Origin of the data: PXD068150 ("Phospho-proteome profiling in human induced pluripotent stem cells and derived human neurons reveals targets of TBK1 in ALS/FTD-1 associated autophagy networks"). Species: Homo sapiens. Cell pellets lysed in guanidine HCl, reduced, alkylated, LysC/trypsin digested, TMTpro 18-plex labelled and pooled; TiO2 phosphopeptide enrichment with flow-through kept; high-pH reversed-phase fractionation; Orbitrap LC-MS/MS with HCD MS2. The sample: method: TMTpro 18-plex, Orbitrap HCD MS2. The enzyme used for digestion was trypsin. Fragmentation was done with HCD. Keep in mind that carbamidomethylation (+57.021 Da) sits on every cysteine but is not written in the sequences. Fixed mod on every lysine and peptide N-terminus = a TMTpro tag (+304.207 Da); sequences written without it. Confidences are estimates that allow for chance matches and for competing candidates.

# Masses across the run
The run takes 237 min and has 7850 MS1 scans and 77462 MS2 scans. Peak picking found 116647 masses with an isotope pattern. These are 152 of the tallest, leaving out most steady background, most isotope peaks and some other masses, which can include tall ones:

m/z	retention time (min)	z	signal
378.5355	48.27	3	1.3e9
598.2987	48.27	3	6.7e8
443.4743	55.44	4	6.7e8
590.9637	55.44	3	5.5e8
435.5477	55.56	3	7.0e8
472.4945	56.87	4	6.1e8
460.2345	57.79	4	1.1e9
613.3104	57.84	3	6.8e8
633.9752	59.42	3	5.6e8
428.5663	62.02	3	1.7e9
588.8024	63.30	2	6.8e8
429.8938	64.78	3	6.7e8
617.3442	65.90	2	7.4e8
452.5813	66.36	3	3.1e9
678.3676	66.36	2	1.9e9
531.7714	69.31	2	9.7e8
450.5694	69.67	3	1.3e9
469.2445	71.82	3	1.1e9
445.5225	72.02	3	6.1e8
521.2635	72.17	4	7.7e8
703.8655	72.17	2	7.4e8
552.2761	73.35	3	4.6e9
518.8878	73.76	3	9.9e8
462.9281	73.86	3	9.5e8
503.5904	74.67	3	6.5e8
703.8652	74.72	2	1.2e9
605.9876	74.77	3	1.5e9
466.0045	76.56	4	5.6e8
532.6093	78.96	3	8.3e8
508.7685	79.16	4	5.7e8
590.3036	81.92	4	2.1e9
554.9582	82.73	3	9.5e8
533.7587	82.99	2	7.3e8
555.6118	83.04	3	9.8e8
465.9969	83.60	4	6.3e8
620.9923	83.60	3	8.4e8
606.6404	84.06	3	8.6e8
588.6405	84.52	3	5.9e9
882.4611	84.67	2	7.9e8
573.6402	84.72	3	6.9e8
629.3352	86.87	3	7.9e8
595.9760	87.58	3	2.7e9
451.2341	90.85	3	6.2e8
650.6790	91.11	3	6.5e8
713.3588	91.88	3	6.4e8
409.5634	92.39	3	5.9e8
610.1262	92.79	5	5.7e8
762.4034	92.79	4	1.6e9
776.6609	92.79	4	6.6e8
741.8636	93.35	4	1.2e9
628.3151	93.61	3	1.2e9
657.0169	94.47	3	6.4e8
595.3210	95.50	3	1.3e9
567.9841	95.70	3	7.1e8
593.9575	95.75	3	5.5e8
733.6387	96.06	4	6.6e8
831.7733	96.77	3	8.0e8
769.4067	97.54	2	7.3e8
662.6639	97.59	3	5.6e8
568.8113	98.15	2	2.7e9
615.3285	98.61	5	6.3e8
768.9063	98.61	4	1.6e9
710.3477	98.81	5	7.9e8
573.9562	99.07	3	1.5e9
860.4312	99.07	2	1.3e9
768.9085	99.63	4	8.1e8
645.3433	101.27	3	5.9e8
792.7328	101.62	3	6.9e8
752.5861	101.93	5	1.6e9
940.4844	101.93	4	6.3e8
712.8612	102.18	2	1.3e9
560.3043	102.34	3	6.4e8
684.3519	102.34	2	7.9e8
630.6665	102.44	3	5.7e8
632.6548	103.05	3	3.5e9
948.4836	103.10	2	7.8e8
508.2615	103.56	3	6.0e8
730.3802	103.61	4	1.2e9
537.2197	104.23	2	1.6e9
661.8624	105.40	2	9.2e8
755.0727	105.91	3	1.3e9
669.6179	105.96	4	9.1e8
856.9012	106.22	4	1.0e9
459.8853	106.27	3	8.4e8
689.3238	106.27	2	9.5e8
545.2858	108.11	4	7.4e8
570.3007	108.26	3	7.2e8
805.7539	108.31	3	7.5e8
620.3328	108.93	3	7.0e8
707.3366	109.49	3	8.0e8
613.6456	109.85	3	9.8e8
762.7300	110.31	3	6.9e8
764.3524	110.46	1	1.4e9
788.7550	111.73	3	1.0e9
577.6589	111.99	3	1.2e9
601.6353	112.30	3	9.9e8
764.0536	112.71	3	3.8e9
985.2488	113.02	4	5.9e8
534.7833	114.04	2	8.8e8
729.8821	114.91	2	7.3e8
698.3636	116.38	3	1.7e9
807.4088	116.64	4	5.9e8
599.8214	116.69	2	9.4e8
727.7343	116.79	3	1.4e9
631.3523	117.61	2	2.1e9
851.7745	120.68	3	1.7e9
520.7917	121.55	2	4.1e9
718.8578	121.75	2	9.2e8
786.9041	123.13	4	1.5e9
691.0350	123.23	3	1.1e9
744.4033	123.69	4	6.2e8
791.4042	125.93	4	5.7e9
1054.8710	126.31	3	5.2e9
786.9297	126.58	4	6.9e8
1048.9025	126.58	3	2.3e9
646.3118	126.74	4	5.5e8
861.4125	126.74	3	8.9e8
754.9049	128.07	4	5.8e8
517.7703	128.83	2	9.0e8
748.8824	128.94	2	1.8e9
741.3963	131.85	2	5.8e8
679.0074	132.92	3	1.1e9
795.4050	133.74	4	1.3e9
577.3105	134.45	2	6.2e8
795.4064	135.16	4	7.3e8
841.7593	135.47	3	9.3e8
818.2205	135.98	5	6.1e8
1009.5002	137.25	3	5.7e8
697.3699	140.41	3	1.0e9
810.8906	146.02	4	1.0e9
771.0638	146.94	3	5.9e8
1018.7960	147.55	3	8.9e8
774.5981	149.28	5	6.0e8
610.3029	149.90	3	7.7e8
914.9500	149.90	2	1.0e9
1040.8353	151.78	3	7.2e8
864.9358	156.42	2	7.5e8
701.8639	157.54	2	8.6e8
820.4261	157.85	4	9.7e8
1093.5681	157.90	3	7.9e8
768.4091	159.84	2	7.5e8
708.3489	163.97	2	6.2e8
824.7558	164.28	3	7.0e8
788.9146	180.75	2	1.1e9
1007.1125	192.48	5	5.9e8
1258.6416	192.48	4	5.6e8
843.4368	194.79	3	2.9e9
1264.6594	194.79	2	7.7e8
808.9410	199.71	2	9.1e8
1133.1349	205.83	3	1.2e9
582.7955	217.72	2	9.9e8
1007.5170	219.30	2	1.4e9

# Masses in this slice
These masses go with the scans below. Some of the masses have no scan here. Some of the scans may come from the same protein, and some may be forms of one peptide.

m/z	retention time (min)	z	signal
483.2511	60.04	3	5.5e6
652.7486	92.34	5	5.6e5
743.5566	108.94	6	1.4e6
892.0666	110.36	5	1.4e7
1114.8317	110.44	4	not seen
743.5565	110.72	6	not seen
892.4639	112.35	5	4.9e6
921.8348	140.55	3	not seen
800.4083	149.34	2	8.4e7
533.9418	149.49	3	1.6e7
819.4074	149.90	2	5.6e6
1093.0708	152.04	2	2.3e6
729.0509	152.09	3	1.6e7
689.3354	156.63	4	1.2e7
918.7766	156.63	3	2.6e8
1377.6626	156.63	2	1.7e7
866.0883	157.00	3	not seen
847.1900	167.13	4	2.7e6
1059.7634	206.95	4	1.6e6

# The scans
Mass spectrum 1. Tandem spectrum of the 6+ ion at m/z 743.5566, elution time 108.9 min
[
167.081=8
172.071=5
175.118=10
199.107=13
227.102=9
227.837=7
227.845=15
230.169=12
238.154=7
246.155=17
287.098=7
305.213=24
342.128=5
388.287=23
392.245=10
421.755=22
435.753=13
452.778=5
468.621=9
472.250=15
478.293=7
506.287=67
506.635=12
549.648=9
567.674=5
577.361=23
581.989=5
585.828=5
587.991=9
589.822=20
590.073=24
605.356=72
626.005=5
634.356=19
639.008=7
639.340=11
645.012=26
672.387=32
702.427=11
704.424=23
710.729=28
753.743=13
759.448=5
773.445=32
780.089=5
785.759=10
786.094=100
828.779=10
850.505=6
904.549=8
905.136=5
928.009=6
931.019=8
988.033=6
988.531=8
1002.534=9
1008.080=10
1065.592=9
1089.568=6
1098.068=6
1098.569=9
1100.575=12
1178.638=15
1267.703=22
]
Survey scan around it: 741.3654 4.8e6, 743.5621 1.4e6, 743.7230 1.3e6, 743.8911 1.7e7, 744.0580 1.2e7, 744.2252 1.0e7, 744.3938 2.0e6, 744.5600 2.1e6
Peptide call: SNVVS[Phospho]PTKNEDNGAPENSVEKPHEKPEAR - 0.98
Ion assignments: y1 +R = 175.12, y2 +A = 246.16, y4 +PE = 472.25, y5 +K = 904.55, y5++ = 452.78, y7++ +HE = 585.83, y8 +P = 1267.70, y8++ = 634.36, y9++ +K = 850.51, y12++ +SVE = 1008.08, y12+++ = 672.39, y15+++ +PEN = 785.76, b1 +S = 392.25, b2 +N = 506.29, b3 +V = 605.36, b4 +V = 704.42, b5-H3PO4 = 773.45, b8-H3PO4++ = 702.43, b9-H3PO4++ = 759.45, b14-H3PO4++ = 1002.53, a2 = 478.29, a3 = 577.36, NG internal = 172.07, PT internal = 199.11, PE internal = 227.10, DNG internal = 287.10, intact tag = 305.21

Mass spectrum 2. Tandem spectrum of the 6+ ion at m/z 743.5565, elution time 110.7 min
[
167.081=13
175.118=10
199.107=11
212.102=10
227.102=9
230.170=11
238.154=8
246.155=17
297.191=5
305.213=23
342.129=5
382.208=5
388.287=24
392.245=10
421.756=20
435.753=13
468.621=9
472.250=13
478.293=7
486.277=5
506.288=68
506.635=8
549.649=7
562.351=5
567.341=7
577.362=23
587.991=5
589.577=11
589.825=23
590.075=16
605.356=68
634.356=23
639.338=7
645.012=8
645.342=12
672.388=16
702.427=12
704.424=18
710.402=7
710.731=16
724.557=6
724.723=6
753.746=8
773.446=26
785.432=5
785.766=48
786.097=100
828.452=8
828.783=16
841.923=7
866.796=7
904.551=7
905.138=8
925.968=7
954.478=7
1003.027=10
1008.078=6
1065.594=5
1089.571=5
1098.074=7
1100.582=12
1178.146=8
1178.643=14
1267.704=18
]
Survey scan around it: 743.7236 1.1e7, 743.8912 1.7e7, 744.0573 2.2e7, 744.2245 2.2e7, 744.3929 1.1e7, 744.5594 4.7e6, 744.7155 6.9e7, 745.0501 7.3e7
Same precursor as scan 1, but 2 min later. The peaks in common include that scan's y2, y4, y5, y8, y8++, y12++, y12+++ and y15+++.
Peptide call: SNVVS[Phospho]PTKNEDNGAPENSVEKPHEKPEAR - 0.98
Ion assignments: y1 +R = 175.12, y2 +A = 246.16, y4 +PE = 472.25, y5 +K = 904.55, y8 +PHE = 1267.70, y8++ = 634.36, y9+++ +K = 567.34, y12++ +SVE = 1008.08, y12+++ = 672.39, y13+++ +N = 710.40, y15++ +PE = 1178.15, y15+++ = 785.77, y17+++ +GA = 828.45, b1 +S = 392.25, b2 +N = 506.29, b3 +V = 605.36, b4 +V = 704.42, b5-H3PO4 = 773.45, b8-H3PO4++ = 702.43, a2 = 478.29, a3 = 577.36, PT internal = 199.11, PE internal = 227.10, EK internal = 562.35, intact tag = 305.21, y13+++ 13C = 710.73, y15+++ 13C = 786.10, y17+++ 13C = 828.78, y15++ 13C = 1178.64

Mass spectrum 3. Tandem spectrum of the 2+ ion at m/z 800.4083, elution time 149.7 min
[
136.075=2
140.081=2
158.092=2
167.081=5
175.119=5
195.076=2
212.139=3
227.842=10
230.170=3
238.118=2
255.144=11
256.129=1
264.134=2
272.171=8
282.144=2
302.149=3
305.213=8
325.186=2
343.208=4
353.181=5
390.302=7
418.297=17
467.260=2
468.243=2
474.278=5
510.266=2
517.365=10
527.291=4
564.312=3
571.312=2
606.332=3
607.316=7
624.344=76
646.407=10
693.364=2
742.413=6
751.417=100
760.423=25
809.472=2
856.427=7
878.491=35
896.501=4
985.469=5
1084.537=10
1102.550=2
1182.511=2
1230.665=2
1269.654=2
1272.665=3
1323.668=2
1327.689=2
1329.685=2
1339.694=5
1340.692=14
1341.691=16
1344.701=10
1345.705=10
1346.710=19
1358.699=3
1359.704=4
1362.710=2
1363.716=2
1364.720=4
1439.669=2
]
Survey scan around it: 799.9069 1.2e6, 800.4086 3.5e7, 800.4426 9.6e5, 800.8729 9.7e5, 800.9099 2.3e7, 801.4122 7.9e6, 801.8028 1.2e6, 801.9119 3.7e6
Peptide call: IVEYS[Phospho]PPSAPR - 0.99
Ion assignments: y1 +R = 175.12, y2 +P = 272.17, y3 +A = 343.21, y5 +PS = 527.29, y6 +P = 624.34, y10 = 1182.51, b1 +I = 418.30, b2 +V = 517.37, b3 +E = 646.41, b4 +Y = 809.47, y1-NH3 = 158.09, y2-NH3 = 255.14, y5-NH3 = 510.27, y6-H2O = 606.33, y6-NH3 = 607.32, y7-H3PO4 = 693.36, y8-H3PO4 = 856.43, y9-H3PO4 = 985.47, y10-H3PO4 = 1084.54, b5-H3PO4 = 878.49, b9-H3PO4 = 1230.67, a1 = 390.30, prec-H3PO4++ = 751.42, PSA-H2O internal = 238.12, PSA internal = 256.13, PPS-H2O internal = 264.13, PPS internal = 282.14, PPSA internal = 353.18, Y immonium = 136.08, intact tag = 305.21

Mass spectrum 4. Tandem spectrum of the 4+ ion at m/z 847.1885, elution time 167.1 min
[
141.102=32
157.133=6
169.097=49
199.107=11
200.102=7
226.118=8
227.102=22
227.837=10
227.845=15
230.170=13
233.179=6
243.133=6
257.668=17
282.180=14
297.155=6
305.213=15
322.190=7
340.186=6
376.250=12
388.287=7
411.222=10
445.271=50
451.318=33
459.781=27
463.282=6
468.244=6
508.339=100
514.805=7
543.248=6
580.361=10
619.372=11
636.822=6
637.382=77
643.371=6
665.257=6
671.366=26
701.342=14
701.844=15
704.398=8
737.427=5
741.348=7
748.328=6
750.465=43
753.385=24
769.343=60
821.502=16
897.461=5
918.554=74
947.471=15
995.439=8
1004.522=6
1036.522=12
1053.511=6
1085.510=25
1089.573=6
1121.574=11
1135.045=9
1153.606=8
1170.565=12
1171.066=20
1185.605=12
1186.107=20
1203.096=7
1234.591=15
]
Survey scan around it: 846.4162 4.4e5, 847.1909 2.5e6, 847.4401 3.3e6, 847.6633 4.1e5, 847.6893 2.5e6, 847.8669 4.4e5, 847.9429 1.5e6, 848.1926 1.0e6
Peptide call: AS[Phospho]PEPELQLRPYQM[Oxidation]EVAQPALEGK - 0.99
Ion assignments: y1 +K = 451.32, y2 +G = 508.34, y3 +E = 637.38, y4 +L = 750.47, y5 +A = 821.50, y6 +P = 918.55, y6++ = 459.78, b1 +A = 376.25, b2 +S[Phospho] = 543.25, b4 +PE = 769.34, b6 +PE = 995.44, b10++ = 753.39, b13++ +PYQ = 947.47, b15++ +M[Oxidation]E = 1085.51, b16++ +V = 1135.05, b17++ +A = 1170.57, b18++ +Q = 1234.59, y3-H2O = 619.37, y7-H2O++ = 514.81, b2-H3PO4 = 445.27, b4-H3PO4 = 671.37, b6-H3PO4 = 897.46, b10-H3PO4++ = 704.40, b15-H3PO4++ = 1036.52, b17-H3PO4++ = 1121.57, b18-H3PO4++ = 1185.61, a4 = 741.35, PA-CO internal = 141.10, PA internal = 169.10, PE-CO internal = 199.11, AQ internal = 200.10, QP internal = 226.12, PE internal = 227.10, EL internal = 243.13, PAL internal = 282.18, AQP internal = 297.16, PEL internal = 340.19, PALE internal = 411.22, PELQ internal = 468.24, PYQM[Oxidation]E internal = 665.26, PELQLR internal = 737.43, intact tag = 305.21, b17++ 13C = 1171.07, b18-H3PO4++ 13C = 1186.11

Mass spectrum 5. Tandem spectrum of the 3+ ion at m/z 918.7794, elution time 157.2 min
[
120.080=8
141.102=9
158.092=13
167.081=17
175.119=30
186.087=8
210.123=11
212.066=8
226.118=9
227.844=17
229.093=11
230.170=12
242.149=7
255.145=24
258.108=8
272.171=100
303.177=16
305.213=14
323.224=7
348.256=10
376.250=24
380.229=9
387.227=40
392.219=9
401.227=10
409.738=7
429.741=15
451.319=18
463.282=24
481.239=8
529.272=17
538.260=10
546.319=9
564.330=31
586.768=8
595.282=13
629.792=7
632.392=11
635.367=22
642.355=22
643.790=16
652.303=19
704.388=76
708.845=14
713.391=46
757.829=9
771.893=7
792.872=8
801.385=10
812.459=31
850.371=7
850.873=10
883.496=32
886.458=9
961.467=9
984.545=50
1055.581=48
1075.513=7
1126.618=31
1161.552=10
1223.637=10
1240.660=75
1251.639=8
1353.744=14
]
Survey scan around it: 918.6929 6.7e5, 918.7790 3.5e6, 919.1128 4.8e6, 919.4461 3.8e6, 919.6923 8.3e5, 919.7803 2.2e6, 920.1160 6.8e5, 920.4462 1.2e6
Peptide call: ASTAS[Phospho]PCNNNINAATAVALQEPR - 0.99
Ion assignments: y1 +R = 175.12, y2 +P = 272.17, y4 +QE = 529.27, y5 +L = 642.36, y6 +A = 713.39, y7 +V = 812.46, y8 +A = 883.50, y9 +T = 984.55, y10 +A = 1055.58, y11 +A = 1126.62, y12 +N = 1240.66, y13 +I = 1353.74, b1 +A = 376.25, b2 +S = 463.28, b3 +T = 564.33, b4 +A = 635.37, y1-NH3 = 158.09, y2-NH3 = 255.15, y12-NH3 = 1223.64, b3-H2O = 546.32, b5-H3PO4 = 704.39, b7-H3PO4 = 961.47, b8-H3PO4 = 1075.51, a1 = 348.26, NA internal = 186.09, NN internal = 229.09, LQ internal = 242.15, QE internal = 258.11, intact tag = 305.21

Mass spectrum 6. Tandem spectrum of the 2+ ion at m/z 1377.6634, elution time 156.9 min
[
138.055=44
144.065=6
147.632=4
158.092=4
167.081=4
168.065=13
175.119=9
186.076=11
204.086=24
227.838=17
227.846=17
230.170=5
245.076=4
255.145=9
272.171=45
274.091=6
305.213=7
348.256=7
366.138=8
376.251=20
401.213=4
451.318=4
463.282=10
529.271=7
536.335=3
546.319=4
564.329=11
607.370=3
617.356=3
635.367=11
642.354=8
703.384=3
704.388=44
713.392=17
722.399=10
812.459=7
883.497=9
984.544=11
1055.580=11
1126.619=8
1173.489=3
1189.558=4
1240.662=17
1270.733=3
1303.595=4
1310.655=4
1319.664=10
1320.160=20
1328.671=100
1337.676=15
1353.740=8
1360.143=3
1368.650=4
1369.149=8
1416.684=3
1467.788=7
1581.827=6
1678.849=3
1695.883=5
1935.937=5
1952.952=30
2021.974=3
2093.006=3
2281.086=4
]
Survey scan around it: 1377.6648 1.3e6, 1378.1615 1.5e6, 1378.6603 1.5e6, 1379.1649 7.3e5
Same neutral mass as scan 5, at another charge and at about the same time. Shared peaks include that scan's y6, y7, y8, y9, y10, y11, y12 and y13.
Peptide call: ASTAS[Phospho]PCNNNINAATAVALQEPR - 0.99
Ion assignments: y1 +R = 175.12, y2 +P = 272.17, y3 +E = 401.21, y4 +Q = 529.27, y5 +L = 642.35, y6 +A = 713.39, y7 +V = 812.46, y8 +A = 883.50, y9 +T = 984.54, y10 +A = 1055.58, y11 +A = 1126.62, y12 +N = 1240.66, y13 +I = 1353.74, y14 +N = 1467.79, y15 +N = 1581.83, y16 +N = 1695.88, y18 +PC = 1952.95, b1 +A = 376.25, b2 +S = 463.28, b3 +T = 564.33, b4 +A = 635.37, b8 = 1173.49, y1-NH3 = 158.09, y2-NH3 = 255.15, y16-NH3 = 1678.85, y18-NH3 = 1935.94, y19-H3PO4 = 2021.97, y20-H3PO4 = 2093.01, y22-H3PO4 = 2281.09, b3-H2O = 546.32, b4-H2O = 617.36, b5-H3PO4 = 704.39, b9-H3PO4 = 1189.56, b10-H3PO4 = 1303.60, b11-H3PO4 = 1416.68, a1 = 348.26, a3 = 536.34, a4 = 607.37, prec-H3PO4++ = 1328.67, prec-H2O++ = 1368.65, prec-NH3++ = 1369.15, intact tag = 305.21

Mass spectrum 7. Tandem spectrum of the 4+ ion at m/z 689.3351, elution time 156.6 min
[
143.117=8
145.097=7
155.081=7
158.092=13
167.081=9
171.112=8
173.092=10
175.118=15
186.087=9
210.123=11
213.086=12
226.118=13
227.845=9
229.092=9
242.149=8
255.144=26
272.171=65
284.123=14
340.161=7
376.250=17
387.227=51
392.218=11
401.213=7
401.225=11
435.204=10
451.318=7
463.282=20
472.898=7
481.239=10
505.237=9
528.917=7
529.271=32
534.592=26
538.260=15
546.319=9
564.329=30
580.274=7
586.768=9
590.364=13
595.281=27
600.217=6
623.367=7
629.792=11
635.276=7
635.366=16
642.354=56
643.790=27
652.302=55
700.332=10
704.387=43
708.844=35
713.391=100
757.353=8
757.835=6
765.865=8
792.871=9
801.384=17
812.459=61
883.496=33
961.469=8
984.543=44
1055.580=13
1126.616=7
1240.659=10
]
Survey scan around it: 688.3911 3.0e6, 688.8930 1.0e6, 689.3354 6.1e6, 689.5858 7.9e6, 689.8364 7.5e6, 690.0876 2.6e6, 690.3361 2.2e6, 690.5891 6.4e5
The same neutral mass as scan 6, at another charge and at about the same time. Shared peaks include that scan's y5, y6, y7, y8, y9, y10, y11 and y12.
Peptide call: ASTAS[Phospho]PCNNNINAATAVALQEPR - 0.99
Ion assignments: y1 +R = 175.12, y2 +P = 272.17, y3 +E = 401.21, y4 +Q = 529.27, y5 +L = 642.35, y6 +A = 713.39, y7 +V = 812.46, y8 +A = 883.50, y9 +T = 984.54, y10 +A = 1055.58, y11 +A = 1126.62, y12 +N = 1240.66, b1 +A = 376.25, b2 +S = 463.28, b3 +T = 564.33, b4 +A = 635.37, y1-NH3 = 158.09, y2-NH3 = 255.14, b3-H2O = 546.32, b5-H3PO4 = 704.39, b7-H3PO4 = 961.47, AV-CO internal = 143.12, TA-CO internal = 145.10, TA-H2O internal = 155.08, AV internal = 171.11, TA internal = 173.09, NA internal = 186.09, NN internal = 229.09, LQ internal = 242.15, PCNNN internal = 600.22

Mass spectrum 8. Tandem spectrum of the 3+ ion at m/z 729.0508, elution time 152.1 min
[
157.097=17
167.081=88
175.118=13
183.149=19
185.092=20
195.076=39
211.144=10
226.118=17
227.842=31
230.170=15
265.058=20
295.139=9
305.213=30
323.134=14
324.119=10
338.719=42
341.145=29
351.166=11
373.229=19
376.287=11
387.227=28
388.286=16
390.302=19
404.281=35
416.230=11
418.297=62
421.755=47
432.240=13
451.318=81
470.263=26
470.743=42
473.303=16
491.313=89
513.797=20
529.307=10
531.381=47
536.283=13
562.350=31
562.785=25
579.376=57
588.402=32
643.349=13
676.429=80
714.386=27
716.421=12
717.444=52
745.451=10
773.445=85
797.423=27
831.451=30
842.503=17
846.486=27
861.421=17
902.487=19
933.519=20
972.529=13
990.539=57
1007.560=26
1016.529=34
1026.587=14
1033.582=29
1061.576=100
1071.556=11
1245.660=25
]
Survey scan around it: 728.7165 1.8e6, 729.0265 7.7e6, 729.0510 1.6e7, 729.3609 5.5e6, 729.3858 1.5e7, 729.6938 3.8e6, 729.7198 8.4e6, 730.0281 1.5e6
Peptide call: ILGEESGAPSPS[Phospho]PQK - 0.99
Ion assignments: y1 +K = 451.32, y2 +Q = 579.38, y3 +P = 676.43, y3++ = 338.72, y5++ +PS[Phospho] = 470.74, y7++ +PS = 562.79, b1 +I = 418.30, b2 +L = 531.38, b3 +G = 588.40, b4 +E = 717.44, b5 +E = 846.49, b6 +S = 933.52, b7 +G = 990.54, b8 +A = 1061.58, b10 +PS = 1245.66, y2-NH3 = 562.35, y4-H3PO4 = 745.45, y4-H3PO4++ = 373.23, y5-H3PO4 = 842.50, y5-H3PO4++ = 421.76, y7-H3PO4 = 1026.59, y7-H3PO4++ = 513.80, b7-H2O = 972.53, a1 = 390.30, a8 = 1033.58, PS-CO internal = 157.10, PS-H2O internal = 167.08, PS internal = 185.09, PQ internal = 226.12, PS[Phospho] internal = 265.06, intact tag = 305.21

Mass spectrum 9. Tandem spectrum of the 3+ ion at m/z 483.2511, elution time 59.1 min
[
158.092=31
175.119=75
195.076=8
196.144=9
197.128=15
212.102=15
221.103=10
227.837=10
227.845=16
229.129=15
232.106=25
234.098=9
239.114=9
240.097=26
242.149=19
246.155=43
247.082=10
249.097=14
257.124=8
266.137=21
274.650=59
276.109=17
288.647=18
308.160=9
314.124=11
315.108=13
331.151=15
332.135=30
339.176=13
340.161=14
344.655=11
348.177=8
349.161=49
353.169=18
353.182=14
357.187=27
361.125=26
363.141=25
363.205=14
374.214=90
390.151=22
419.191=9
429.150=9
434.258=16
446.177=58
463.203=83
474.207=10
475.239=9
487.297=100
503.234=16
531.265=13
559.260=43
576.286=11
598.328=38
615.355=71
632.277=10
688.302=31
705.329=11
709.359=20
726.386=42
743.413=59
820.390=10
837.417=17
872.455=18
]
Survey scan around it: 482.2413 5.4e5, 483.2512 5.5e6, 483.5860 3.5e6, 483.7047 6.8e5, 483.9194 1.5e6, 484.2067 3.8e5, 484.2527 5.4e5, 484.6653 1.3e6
Peptide call: no peptide assigned

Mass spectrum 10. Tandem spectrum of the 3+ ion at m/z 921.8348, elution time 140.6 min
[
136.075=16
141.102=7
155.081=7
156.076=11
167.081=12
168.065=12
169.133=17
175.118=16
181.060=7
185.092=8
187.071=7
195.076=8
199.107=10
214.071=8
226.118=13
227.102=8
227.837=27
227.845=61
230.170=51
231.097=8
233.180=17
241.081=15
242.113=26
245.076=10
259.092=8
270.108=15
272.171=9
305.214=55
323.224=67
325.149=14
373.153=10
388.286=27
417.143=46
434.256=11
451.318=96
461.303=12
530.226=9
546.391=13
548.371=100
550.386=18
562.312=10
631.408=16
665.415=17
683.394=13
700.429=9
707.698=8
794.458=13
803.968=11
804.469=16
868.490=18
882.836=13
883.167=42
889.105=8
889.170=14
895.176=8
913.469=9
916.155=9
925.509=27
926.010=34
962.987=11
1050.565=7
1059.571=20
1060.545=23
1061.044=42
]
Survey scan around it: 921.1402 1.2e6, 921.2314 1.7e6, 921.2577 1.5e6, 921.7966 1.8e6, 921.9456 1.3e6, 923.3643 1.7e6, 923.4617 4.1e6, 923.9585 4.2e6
Peptide call: EQLKEELQENPST[Phospho]PK with an M+1 precursor - 0.75 / EQLKEELQENPS[Phospho]TPK with an M+1 precursor - 0.05
The site of the modification is ambiguous.
Ion assignments for the leading candidate: y1 +K = 451.32, y2 +P = 548.37, y5 +PST[Phospho] = 913.47, b1 +E = 434.26, b2 +Q = 562.31, b6++ = 683.39, b8++ +LQ = 803.97, b9++ +E = 868.49, b10++ +N = 925.51, y3-H3PO4 = 631.41, intact tag = 305.21, b8++ 13C = 804.47, b10++ 13C = 926.01

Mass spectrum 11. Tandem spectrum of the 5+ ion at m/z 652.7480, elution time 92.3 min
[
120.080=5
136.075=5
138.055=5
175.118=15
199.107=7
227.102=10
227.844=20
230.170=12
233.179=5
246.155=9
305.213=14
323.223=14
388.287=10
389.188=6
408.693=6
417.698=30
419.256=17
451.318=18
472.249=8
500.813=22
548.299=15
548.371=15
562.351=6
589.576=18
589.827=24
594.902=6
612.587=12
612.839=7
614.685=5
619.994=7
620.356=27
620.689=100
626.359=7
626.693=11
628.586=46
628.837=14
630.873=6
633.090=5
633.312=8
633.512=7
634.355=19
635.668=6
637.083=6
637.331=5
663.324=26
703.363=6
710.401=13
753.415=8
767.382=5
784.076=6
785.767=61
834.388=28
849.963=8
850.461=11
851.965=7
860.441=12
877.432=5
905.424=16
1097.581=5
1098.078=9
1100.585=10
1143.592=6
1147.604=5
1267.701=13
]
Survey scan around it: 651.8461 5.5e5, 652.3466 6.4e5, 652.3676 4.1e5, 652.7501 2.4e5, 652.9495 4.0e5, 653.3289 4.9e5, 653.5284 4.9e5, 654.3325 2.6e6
Compared with scan 2, this peptide measures about 1196.59 Da lighter. Recurring here: scan 2's y1, y2, y4, y8, y8++, y13+++ and y15+++.
Peptide call: NEDNGAPENSVEKPHEKPEAR - 0.99
Ion assignments: y1 +R = 175.12, y2 +A = 246.16, y4 +PE = 472.25, y8 = 1267.70, y8++ = 634.36, y13+++ = 710.40, y14+++ +E = 753.42, y15+++ +P = 785.77, b1 +N = 419.26, b2 +E = 548.30, b3 +D = 663.32, b5 +NG = 834.39, b6 +A = 905.42, a6 = 877.43, intact tag = 305.21

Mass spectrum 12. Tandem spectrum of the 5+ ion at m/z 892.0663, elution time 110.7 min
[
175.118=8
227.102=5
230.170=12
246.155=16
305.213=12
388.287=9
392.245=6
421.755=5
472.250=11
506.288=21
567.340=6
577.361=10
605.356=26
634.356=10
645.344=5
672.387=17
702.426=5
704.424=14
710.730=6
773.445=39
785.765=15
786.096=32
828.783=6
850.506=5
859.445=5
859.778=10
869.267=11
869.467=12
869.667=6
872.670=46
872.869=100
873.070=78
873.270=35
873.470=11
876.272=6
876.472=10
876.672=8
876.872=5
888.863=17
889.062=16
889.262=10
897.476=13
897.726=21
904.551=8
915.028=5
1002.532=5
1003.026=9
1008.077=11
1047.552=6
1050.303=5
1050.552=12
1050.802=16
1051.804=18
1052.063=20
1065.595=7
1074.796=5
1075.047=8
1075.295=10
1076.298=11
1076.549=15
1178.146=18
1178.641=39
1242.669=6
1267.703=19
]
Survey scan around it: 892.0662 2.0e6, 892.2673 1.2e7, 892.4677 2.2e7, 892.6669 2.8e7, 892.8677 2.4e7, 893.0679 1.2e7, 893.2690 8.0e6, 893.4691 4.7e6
The same neutral mass as scan 2, at another charge and at about the same time. The peaks in common include that scan's y5, y8, y8++, y9+++, y12++, y12+++, y15++ and y15+++.
Peptide call: SNVVS[Phospho]PTKNEDNGAPENSVEKPHEKPEAR - 0.98
Ion assignments: y1 +R = 175.12, y2 +A = 246.16, y4 +PE = 472.25, y5 +K = 904.55, y8 +PHE = 1267.70, y8++ = 634.36, y9++ +K = 850.51, y9+++ = 567.34, y10++ +E = 915.03, y12++ +SV = 1008.08, y12+++ = 672.39, y15++ +PEN = 1178.15, y15+++ = 785.77, b1 +S = 392.25, b2 +N = 506.29, b3 +V = 605.36, b4 +V = 704.42, b5-H3PO4 = 773.45, b8-H3PO4++ = 702.43, b14-H3PO4++ = 1002.53, a3 = 577.36, intact tag = 305.21, y15+++ 13C = 786.10, b14-H3PO4++ 13C = 1003.03, y15++ 13C = 1178.64

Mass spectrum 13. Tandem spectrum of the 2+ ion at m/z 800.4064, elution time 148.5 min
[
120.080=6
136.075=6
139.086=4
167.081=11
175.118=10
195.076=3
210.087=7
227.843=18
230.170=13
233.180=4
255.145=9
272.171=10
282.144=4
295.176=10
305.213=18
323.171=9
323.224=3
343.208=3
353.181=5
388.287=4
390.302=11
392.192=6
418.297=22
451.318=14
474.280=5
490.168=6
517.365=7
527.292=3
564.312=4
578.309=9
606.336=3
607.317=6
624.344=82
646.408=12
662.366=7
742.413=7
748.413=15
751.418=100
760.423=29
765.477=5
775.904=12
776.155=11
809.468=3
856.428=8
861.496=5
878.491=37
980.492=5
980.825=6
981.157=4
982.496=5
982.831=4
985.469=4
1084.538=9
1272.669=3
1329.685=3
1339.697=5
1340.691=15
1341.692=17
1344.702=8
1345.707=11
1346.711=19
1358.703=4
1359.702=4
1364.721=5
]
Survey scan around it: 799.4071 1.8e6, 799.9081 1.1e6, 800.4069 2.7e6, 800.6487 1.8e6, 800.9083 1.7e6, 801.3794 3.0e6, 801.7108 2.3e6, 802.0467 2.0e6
Same precursor as scan 3. Recurring here: that scan's b2, b3, b4, y1, y2, y3, y5 and y6.
Peptide call: IVEYS[Phospho]PPSAPR - 0.99
Ion assignments: y1 +R = 175.12, y2 +P = 272.17, y3 +A = 343.21, y5 +PS = 527.29, y6 +P = 624.34, b1 +I = 418.30, b2 +V = 517.37, b3 +E = 646.41, b4 +Y = 809.47, y2-NH3 = 255.15, y6-H2O = 606.34, y6-NH3 = 607.32, y8-H3PO4 = 856.43, y9-H3PO4 = 985.47, y10-H3PO4 = 1084.54, b5-H3PO4 = 878.49, a1 = 390.30, prec-H3PO4++ = 751.42, PPS internal = 282.14, PPSA internal = 353.18, Y immonium = 136.08, intact tag = 305.21

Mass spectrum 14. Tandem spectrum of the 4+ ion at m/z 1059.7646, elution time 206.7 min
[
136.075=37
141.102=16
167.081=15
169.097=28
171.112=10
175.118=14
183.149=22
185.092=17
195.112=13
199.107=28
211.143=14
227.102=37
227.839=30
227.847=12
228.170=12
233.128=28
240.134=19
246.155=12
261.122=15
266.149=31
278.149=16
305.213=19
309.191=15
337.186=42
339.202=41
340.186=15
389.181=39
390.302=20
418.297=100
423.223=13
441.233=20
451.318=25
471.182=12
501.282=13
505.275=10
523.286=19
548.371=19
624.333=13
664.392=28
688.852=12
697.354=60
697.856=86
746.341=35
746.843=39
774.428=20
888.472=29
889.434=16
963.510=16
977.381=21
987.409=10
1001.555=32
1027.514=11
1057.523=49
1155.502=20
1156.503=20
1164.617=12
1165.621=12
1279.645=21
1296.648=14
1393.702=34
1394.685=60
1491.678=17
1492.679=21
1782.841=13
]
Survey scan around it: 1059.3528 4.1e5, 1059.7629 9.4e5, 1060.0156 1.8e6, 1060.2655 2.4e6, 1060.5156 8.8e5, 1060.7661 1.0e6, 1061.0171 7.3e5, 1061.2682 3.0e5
Peptide call: LPGSDNLYDDPYQPEITPSPLQPPAAPAPTS[Phospho]TTSSAR - 0.25 / LPGSDNLYDDPYQPEITPSPLQPPAAPAPT[Phospho]STTSSAR - 0.15 / LPGSDNLYDDPYQPEITPSPLQPPAAPAPTSTTS[Phospho]SAR - 0.15 / LPGSDNLYDDPYQPEITPSPLQPPAAPAPTSTTSS[Phospho]AR - 0.15
The site of the modification is ambiguous.
Ion assignments for the leading candidate: y1 +R = 175.12, y2 +A = 246.16, y9 = 987.41, y11 +PA = 1155.50, y15 = 1491.68, y15++ = 746.34, b1 +L = 418.30, b5 = 774.43, b6 +N = 888.47, b7 +L = 1001.56, b8 +Y = 1164.62, b9 +D = 1279.65, b13 = 1782.84, y9-H3PO4 = 889.43, y11-H3PO4 = 1057.52, y14-H3PO4 = 1296.65, y15-H3PO4 = 1393.70, y15-H3PO4++ = 697.35, a1 = 390.30, PAA internal = 240.13, PPA internal = 266.15, PPAA internal = 337.19, PLQ internal = 339.20, PEI internal = 340.19, PYQ internal = 389.18, PEIT internal = 441.23, PGSDN internal = 471.18, PPAAPA internal = 505.28, PSPLQ internal = 523.29, Y immonium = 136.08, intact tag = 305.21, y15-H3PO4++ 13C = 697.86, y15++ 13C = 746.84, y11 13C = 1156.50, b8 13C = 1165.62, y15 13C = 1492.68

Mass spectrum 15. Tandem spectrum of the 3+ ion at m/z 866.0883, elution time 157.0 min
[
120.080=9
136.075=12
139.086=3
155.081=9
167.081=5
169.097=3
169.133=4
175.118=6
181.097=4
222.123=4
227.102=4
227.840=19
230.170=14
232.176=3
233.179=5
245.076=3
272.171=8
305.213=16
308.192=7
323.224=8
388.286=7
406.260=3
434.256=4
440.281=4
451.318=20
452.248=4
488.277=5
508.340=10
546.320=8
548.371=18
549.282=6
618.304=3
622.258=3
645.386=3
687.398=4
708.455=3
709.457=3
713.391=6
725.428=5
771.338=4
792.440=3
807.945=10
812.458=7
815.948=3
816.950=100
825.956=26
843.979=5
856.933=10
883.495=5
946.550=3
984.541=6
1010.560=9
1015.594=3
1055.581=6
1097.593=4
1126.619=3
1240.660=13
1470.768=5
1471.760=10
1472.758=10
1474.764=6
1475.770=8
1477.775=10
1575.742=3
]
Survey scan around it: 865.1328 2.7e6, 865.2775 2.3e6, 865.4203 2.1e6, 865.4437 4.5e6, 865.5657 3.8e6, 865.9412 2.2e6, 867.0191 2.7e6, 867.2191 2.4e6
Compared with scan 7, this peptide measures about 158.07 Da lighter. Shared peaks include scan 7's y2, y6, y7, y8, y9, y10, y11 and y12. Shifted by that mass: scan 7's b3 to 406.26 (b1 here).
Peptide call: TAS[Phospho]PCNNNINAATAVALQEPR - 0.90
Ion assignments: y1 +R = 175.12, y2 +P = 272.17, y6 = 713.39, y7 +V = 812.46, y8 +A = 883.50, y9 +T = 984.54, y10 +A = 1055.58, y11 +A = 1126.62, y12 +N = 1240.66, b1 +T = 406.26, b3-H3PO4 = 546.32, intact tag = 305.21

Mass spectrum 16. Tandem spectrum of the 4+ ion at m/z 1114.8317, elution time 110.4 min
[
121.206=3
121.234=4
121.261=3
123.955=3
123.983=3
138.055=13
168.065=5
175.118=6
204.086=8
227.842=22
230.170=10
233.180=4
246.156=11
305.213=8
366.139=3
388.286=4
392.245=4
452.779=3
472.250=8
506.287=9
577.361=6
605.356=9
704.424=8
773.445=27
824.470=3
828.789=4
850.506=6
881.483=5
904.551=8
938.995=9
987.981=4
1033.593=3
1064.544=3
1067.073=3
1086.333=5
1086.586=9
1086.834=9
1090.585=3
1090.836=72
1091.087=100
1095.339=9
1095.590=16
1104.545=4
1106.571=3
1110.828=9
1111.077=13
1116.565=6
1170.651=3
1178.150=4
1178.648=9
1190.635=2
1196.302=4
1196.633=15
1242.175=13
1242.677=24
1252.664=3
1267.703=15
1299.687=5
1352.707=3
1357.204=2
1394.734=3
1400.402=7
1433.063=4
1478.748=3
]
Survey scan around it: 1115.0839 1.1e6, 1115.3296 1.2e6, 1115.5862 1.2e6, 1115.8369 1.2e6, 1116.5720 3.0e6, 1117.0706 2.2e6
Same neutral mass as scan 1, in a different charge state, but 2 min later. Recurring here: scan 1's b4, y1, y2, y4, y5, y5++, y8 and y9++.
Peptide call: SNVVS[Phospho]PTKNEDNGAPENSVEKPHEKPEAR - 0.95
Ion assignments: y1 +R = 175.12, y2 +A = 246.16, y4 +PE = 472.25, y5 +K = 904.55, y5++ = 452.78, y6 +E = 1033.59, y7 +H = 1170.65, y8 +P = 1267.70, y9++ +K = 850.51, y15++ = 1178.15, y17++ +GA = 1242.18, b1 +S = 392.25, b2 +N = 506.29, b3 +V = 605.36, b4 +V = 704.42, b5-H3PO4 = 773.45, b11-H3PO4++ = 881.48, a3 = 577.36, VVS[Phospho] internal = 366.14, intact tag = 305.21, y15++ 13C = 1178.65, y17++ 13C = 1242.68

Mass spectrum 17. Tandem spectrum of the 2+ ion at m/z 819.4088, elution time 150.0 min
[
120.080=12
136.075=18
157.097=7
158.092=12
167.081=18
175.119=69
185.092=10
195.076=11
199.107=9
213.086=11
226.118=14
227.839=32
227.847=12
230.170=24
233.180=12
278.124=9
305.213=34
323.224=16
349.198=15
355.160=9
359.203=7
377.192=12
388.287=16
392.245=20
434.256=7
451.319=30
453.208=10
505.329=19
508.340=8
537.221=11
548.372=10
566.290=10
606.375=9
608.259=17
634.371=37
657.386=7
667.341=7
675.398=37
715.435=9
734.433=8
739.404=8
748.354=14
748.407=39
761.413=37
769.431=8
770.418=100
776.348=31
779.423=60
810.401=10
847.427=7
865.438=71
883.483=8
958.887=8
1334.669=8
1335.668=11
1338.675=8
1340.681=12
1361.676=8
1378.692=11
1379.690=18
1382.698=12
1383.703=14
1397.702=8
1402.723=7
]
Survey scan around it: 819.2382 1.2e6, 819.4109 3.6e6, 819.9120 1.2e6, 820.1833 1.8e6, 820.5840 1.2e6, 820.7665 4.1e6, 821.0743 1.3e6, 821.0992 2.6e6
Peptide call: SITS[Phospho]PTTLYDR - 0.99
Ion assignments: y1 +R = 175.12, y3 +YD = 453.21, y4 +L = 566.29, y5 +T = 667.34, y7 +PT = 865.44, b1 +S = 392.25, b2 +I = 505.33, b3 +T = 606.38, y1-NH3 = 158.09, y7-H2O = 847.43, b4-H3PO4 = 675.40, prec-H3PO4++ = 770.42, prec-H2O++ = 810.40, Y immonium = 136.08, intact tag = 305.21

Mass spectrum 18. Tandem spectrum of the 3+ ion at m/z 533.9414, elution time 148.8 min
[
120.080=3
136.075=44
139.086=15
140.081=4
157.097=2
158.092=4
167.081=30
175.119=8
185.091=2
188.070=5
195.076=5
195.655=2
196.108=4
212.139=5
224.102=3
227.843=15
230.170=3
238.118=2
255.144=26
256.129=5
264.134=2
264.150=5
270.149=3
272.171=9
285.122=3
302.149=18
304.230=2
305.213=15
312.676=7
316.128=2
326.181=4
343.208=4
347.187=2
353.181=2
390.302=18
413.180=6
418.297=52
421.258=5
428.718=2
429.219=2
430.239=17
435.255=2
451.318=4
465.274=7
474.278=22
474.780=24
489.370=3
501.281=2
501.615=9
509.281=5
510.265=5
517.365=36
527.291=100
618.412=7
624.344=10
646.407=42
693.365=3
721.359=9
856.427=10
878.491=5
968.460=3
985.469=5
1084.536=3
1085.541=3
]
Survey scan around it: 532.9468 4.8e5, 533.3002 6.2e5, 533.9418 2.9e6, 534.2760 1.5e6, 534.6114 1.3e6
Same neutral mass as scan 3, at another charge. Recurring here: scan 3's b1, b2, b3, y1, y2, y3, y5 and y6.
Peptide call: IVEYS[Phospho]PPSAPR - 0.99
Ion assignments: y1 +R = 175.12, y2 +P = 272.17, y3 +A = 343.21, y4 +S = 430.24, y5 +P = 527.29, y5++ = 264.15, y6 +P = 624.34, y6++ = 312.68, b1 +I = 418.30, b2 +V = 517.37, b3 +E = 646.41, y1-NH3 = 158.09, y2-NH3 = 255.14, y3-NH3 = 326.18, y5-H2O = 509.28, y5-NH3 = 510.27, y7-H3PO4 = 693.37, y7-H3PO4++ = 347.19, y8-H3PO4 = 856.43, y8-H3PO4++ = 428.72, y9-H3PO4 = 985.47, y10-H3PO4 = 1084.54, b5-H3PO4 = 878.49, a1 = 390.30, a2 = 489.37, a3 = 618.41, prec-H3PO4+++ = 501.28, PS-CO internal = 157.10, PS-H2O internal = 167.08, PS internal = 185.09, PSA-H2O internal = 238.12, PSA internal = 256.13, PPSA internal = 353.18, Y immonium = 136.08, intact tag = 305.21, y10-H3PO4 13C = 1085.54

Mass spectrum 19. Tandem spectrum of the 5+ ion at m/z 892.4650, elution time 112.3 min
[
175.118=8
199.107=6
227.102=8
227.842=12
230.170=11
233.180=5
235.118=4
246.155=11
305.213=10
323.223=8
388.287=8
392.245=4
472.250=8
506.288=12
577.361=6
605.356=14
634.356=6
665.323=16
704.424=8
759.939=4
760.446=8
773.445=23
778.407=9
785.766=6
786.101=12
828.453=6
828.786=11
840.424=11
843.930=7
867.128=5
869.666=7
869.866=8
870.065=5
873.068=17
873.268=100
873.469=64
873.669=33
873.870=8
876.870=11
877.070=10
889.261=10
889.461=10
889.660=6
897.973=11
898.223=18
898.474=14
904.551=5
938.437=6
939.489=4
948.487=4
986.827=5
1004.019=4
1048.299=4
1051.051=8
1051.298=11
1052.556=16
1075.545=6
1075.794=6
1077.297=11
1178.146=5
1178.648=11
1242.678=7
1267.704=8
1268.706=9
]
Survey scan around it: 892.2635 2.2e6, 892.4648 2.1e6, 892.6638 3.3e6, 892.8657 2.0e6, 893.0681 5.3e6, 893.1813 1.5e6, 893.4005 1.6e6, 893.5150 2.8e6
Peptide call: SNVVS[Phospho]PTKN[Deamidated]EDNGAPENSVEKPHEKPEAR with an M+1 precursor - 0.40 / SNVVS[Phospho]PTKNEDN[Deamidated]GAPENSVEKPHEKPEAR with an M+1 precursor - 0.40
Ion assignments for the leading candidate: y1 +R = 175.12, y2 +A = 246.16, y4 +PE = 472.25, y5 +K = 904.55, y8 +PHE = 1267.70, y8++ = 634.36, y15++ = 1178.15, y15+++ = 785.77, y17+++ +GA = 828.45, b1 +S = 392.25, b2 +N = 506.29, b3 +V = 605.36, b4 +V = 704.42, b5-H3PO4 = 773.45, b9-H3PO4++ = 759.94, a3 = 577.36, intact tag = 305.21, b9-H3PO4++ 13C = 760.45, y15+++ 13C = 786.10, y17+++ 13C = 828.79, y15++ 13C = 1178.65, y8 13C = 1268.71

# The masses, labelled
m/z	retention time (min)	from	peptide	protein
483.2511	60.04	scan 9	unassigned	-
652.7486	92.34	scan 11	NEDNGAPENSVEKPHEKPEAR	LARP4
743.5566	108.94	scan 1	SNVVS[Phospho]PTKNEDNGAPENSVEKPHEKPEAR	LARP4
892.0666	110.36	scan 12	SNVVS[Phospho]PTKNEDNGAPENSVEKPHEKPEAR	LARP4
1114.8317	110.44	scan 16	SNVVS[Phospho]PTKNEDNGAPENSVEKPHEKPEAR	LARP4
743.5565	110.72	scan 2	SNVVS[Phospho]PTKNEDNGAPENSVEKPHEKPEAR	LARP4
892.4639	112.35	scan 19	SNVVS[Phospho]PTKN[Deamidated]EDNGAPENSVEKPHEKPEAR with an M+1 precursor (only a guess)	LARP4, if the peptide is right
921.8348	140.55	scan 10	EQLKEELQENPST[Phospho]PK with an M+1 precursor (uncertain)	TAOK2, if the peptide is right
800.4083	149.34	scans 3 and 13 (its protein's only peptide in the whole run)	IVEYS[Phospho]PPSAPR	BRD1 (rests on one peptide)
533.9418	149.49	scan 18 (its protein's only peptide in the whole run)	IVEYS[Phospho]PPSAPR	BRD1 (rests on one peptide)
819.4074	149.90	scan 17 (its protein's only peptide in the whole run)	SITS[Phospho]PTTLYDR	RBL2 (rests on one peptide)
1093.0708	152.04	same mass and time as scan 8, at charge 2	ILGEESGAPSPS[Phospho]PQK	TAOK2
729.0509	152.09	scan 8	ILGEESGAPSPS[Phospho]PQK	TAOK2
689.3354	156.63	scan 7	ASTAS[Phospho]PCNNNINAATAVALQEPR	LARP4
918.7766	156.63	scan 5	ASTAS[Phospho]PCNNNINAATAVALQEPR	LARP4
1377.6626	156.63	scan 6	ASTAS[Phospho]PCNNNINAATAVALQEPR	LARP4
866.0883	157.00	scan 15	TAS[Phospho]PCNNNINAATAVALQEPR	LARP4
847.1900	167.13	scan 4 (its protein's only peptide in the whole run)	AS[Phospho]PEPELQLRPYQM[Oxidation]EVAQPALEGK	IFIH1 (rests on one peptide)
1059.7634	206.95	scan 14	LPGSDNLYDDPYQPEITPSPLQPPAAPAPTS[Phospho]TTSSAR (only a guess)	TAOK2, if the peptide is right

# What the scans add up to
- Scans 1, 2, 5, 6, 7, 11, 12, 15 and 16: 4 peptides of La-related protein 4 (LARP4, Q71RC2). These scans cover residues 593-615 and 643-671 of its 724 residues. Scan 19 may belong here too.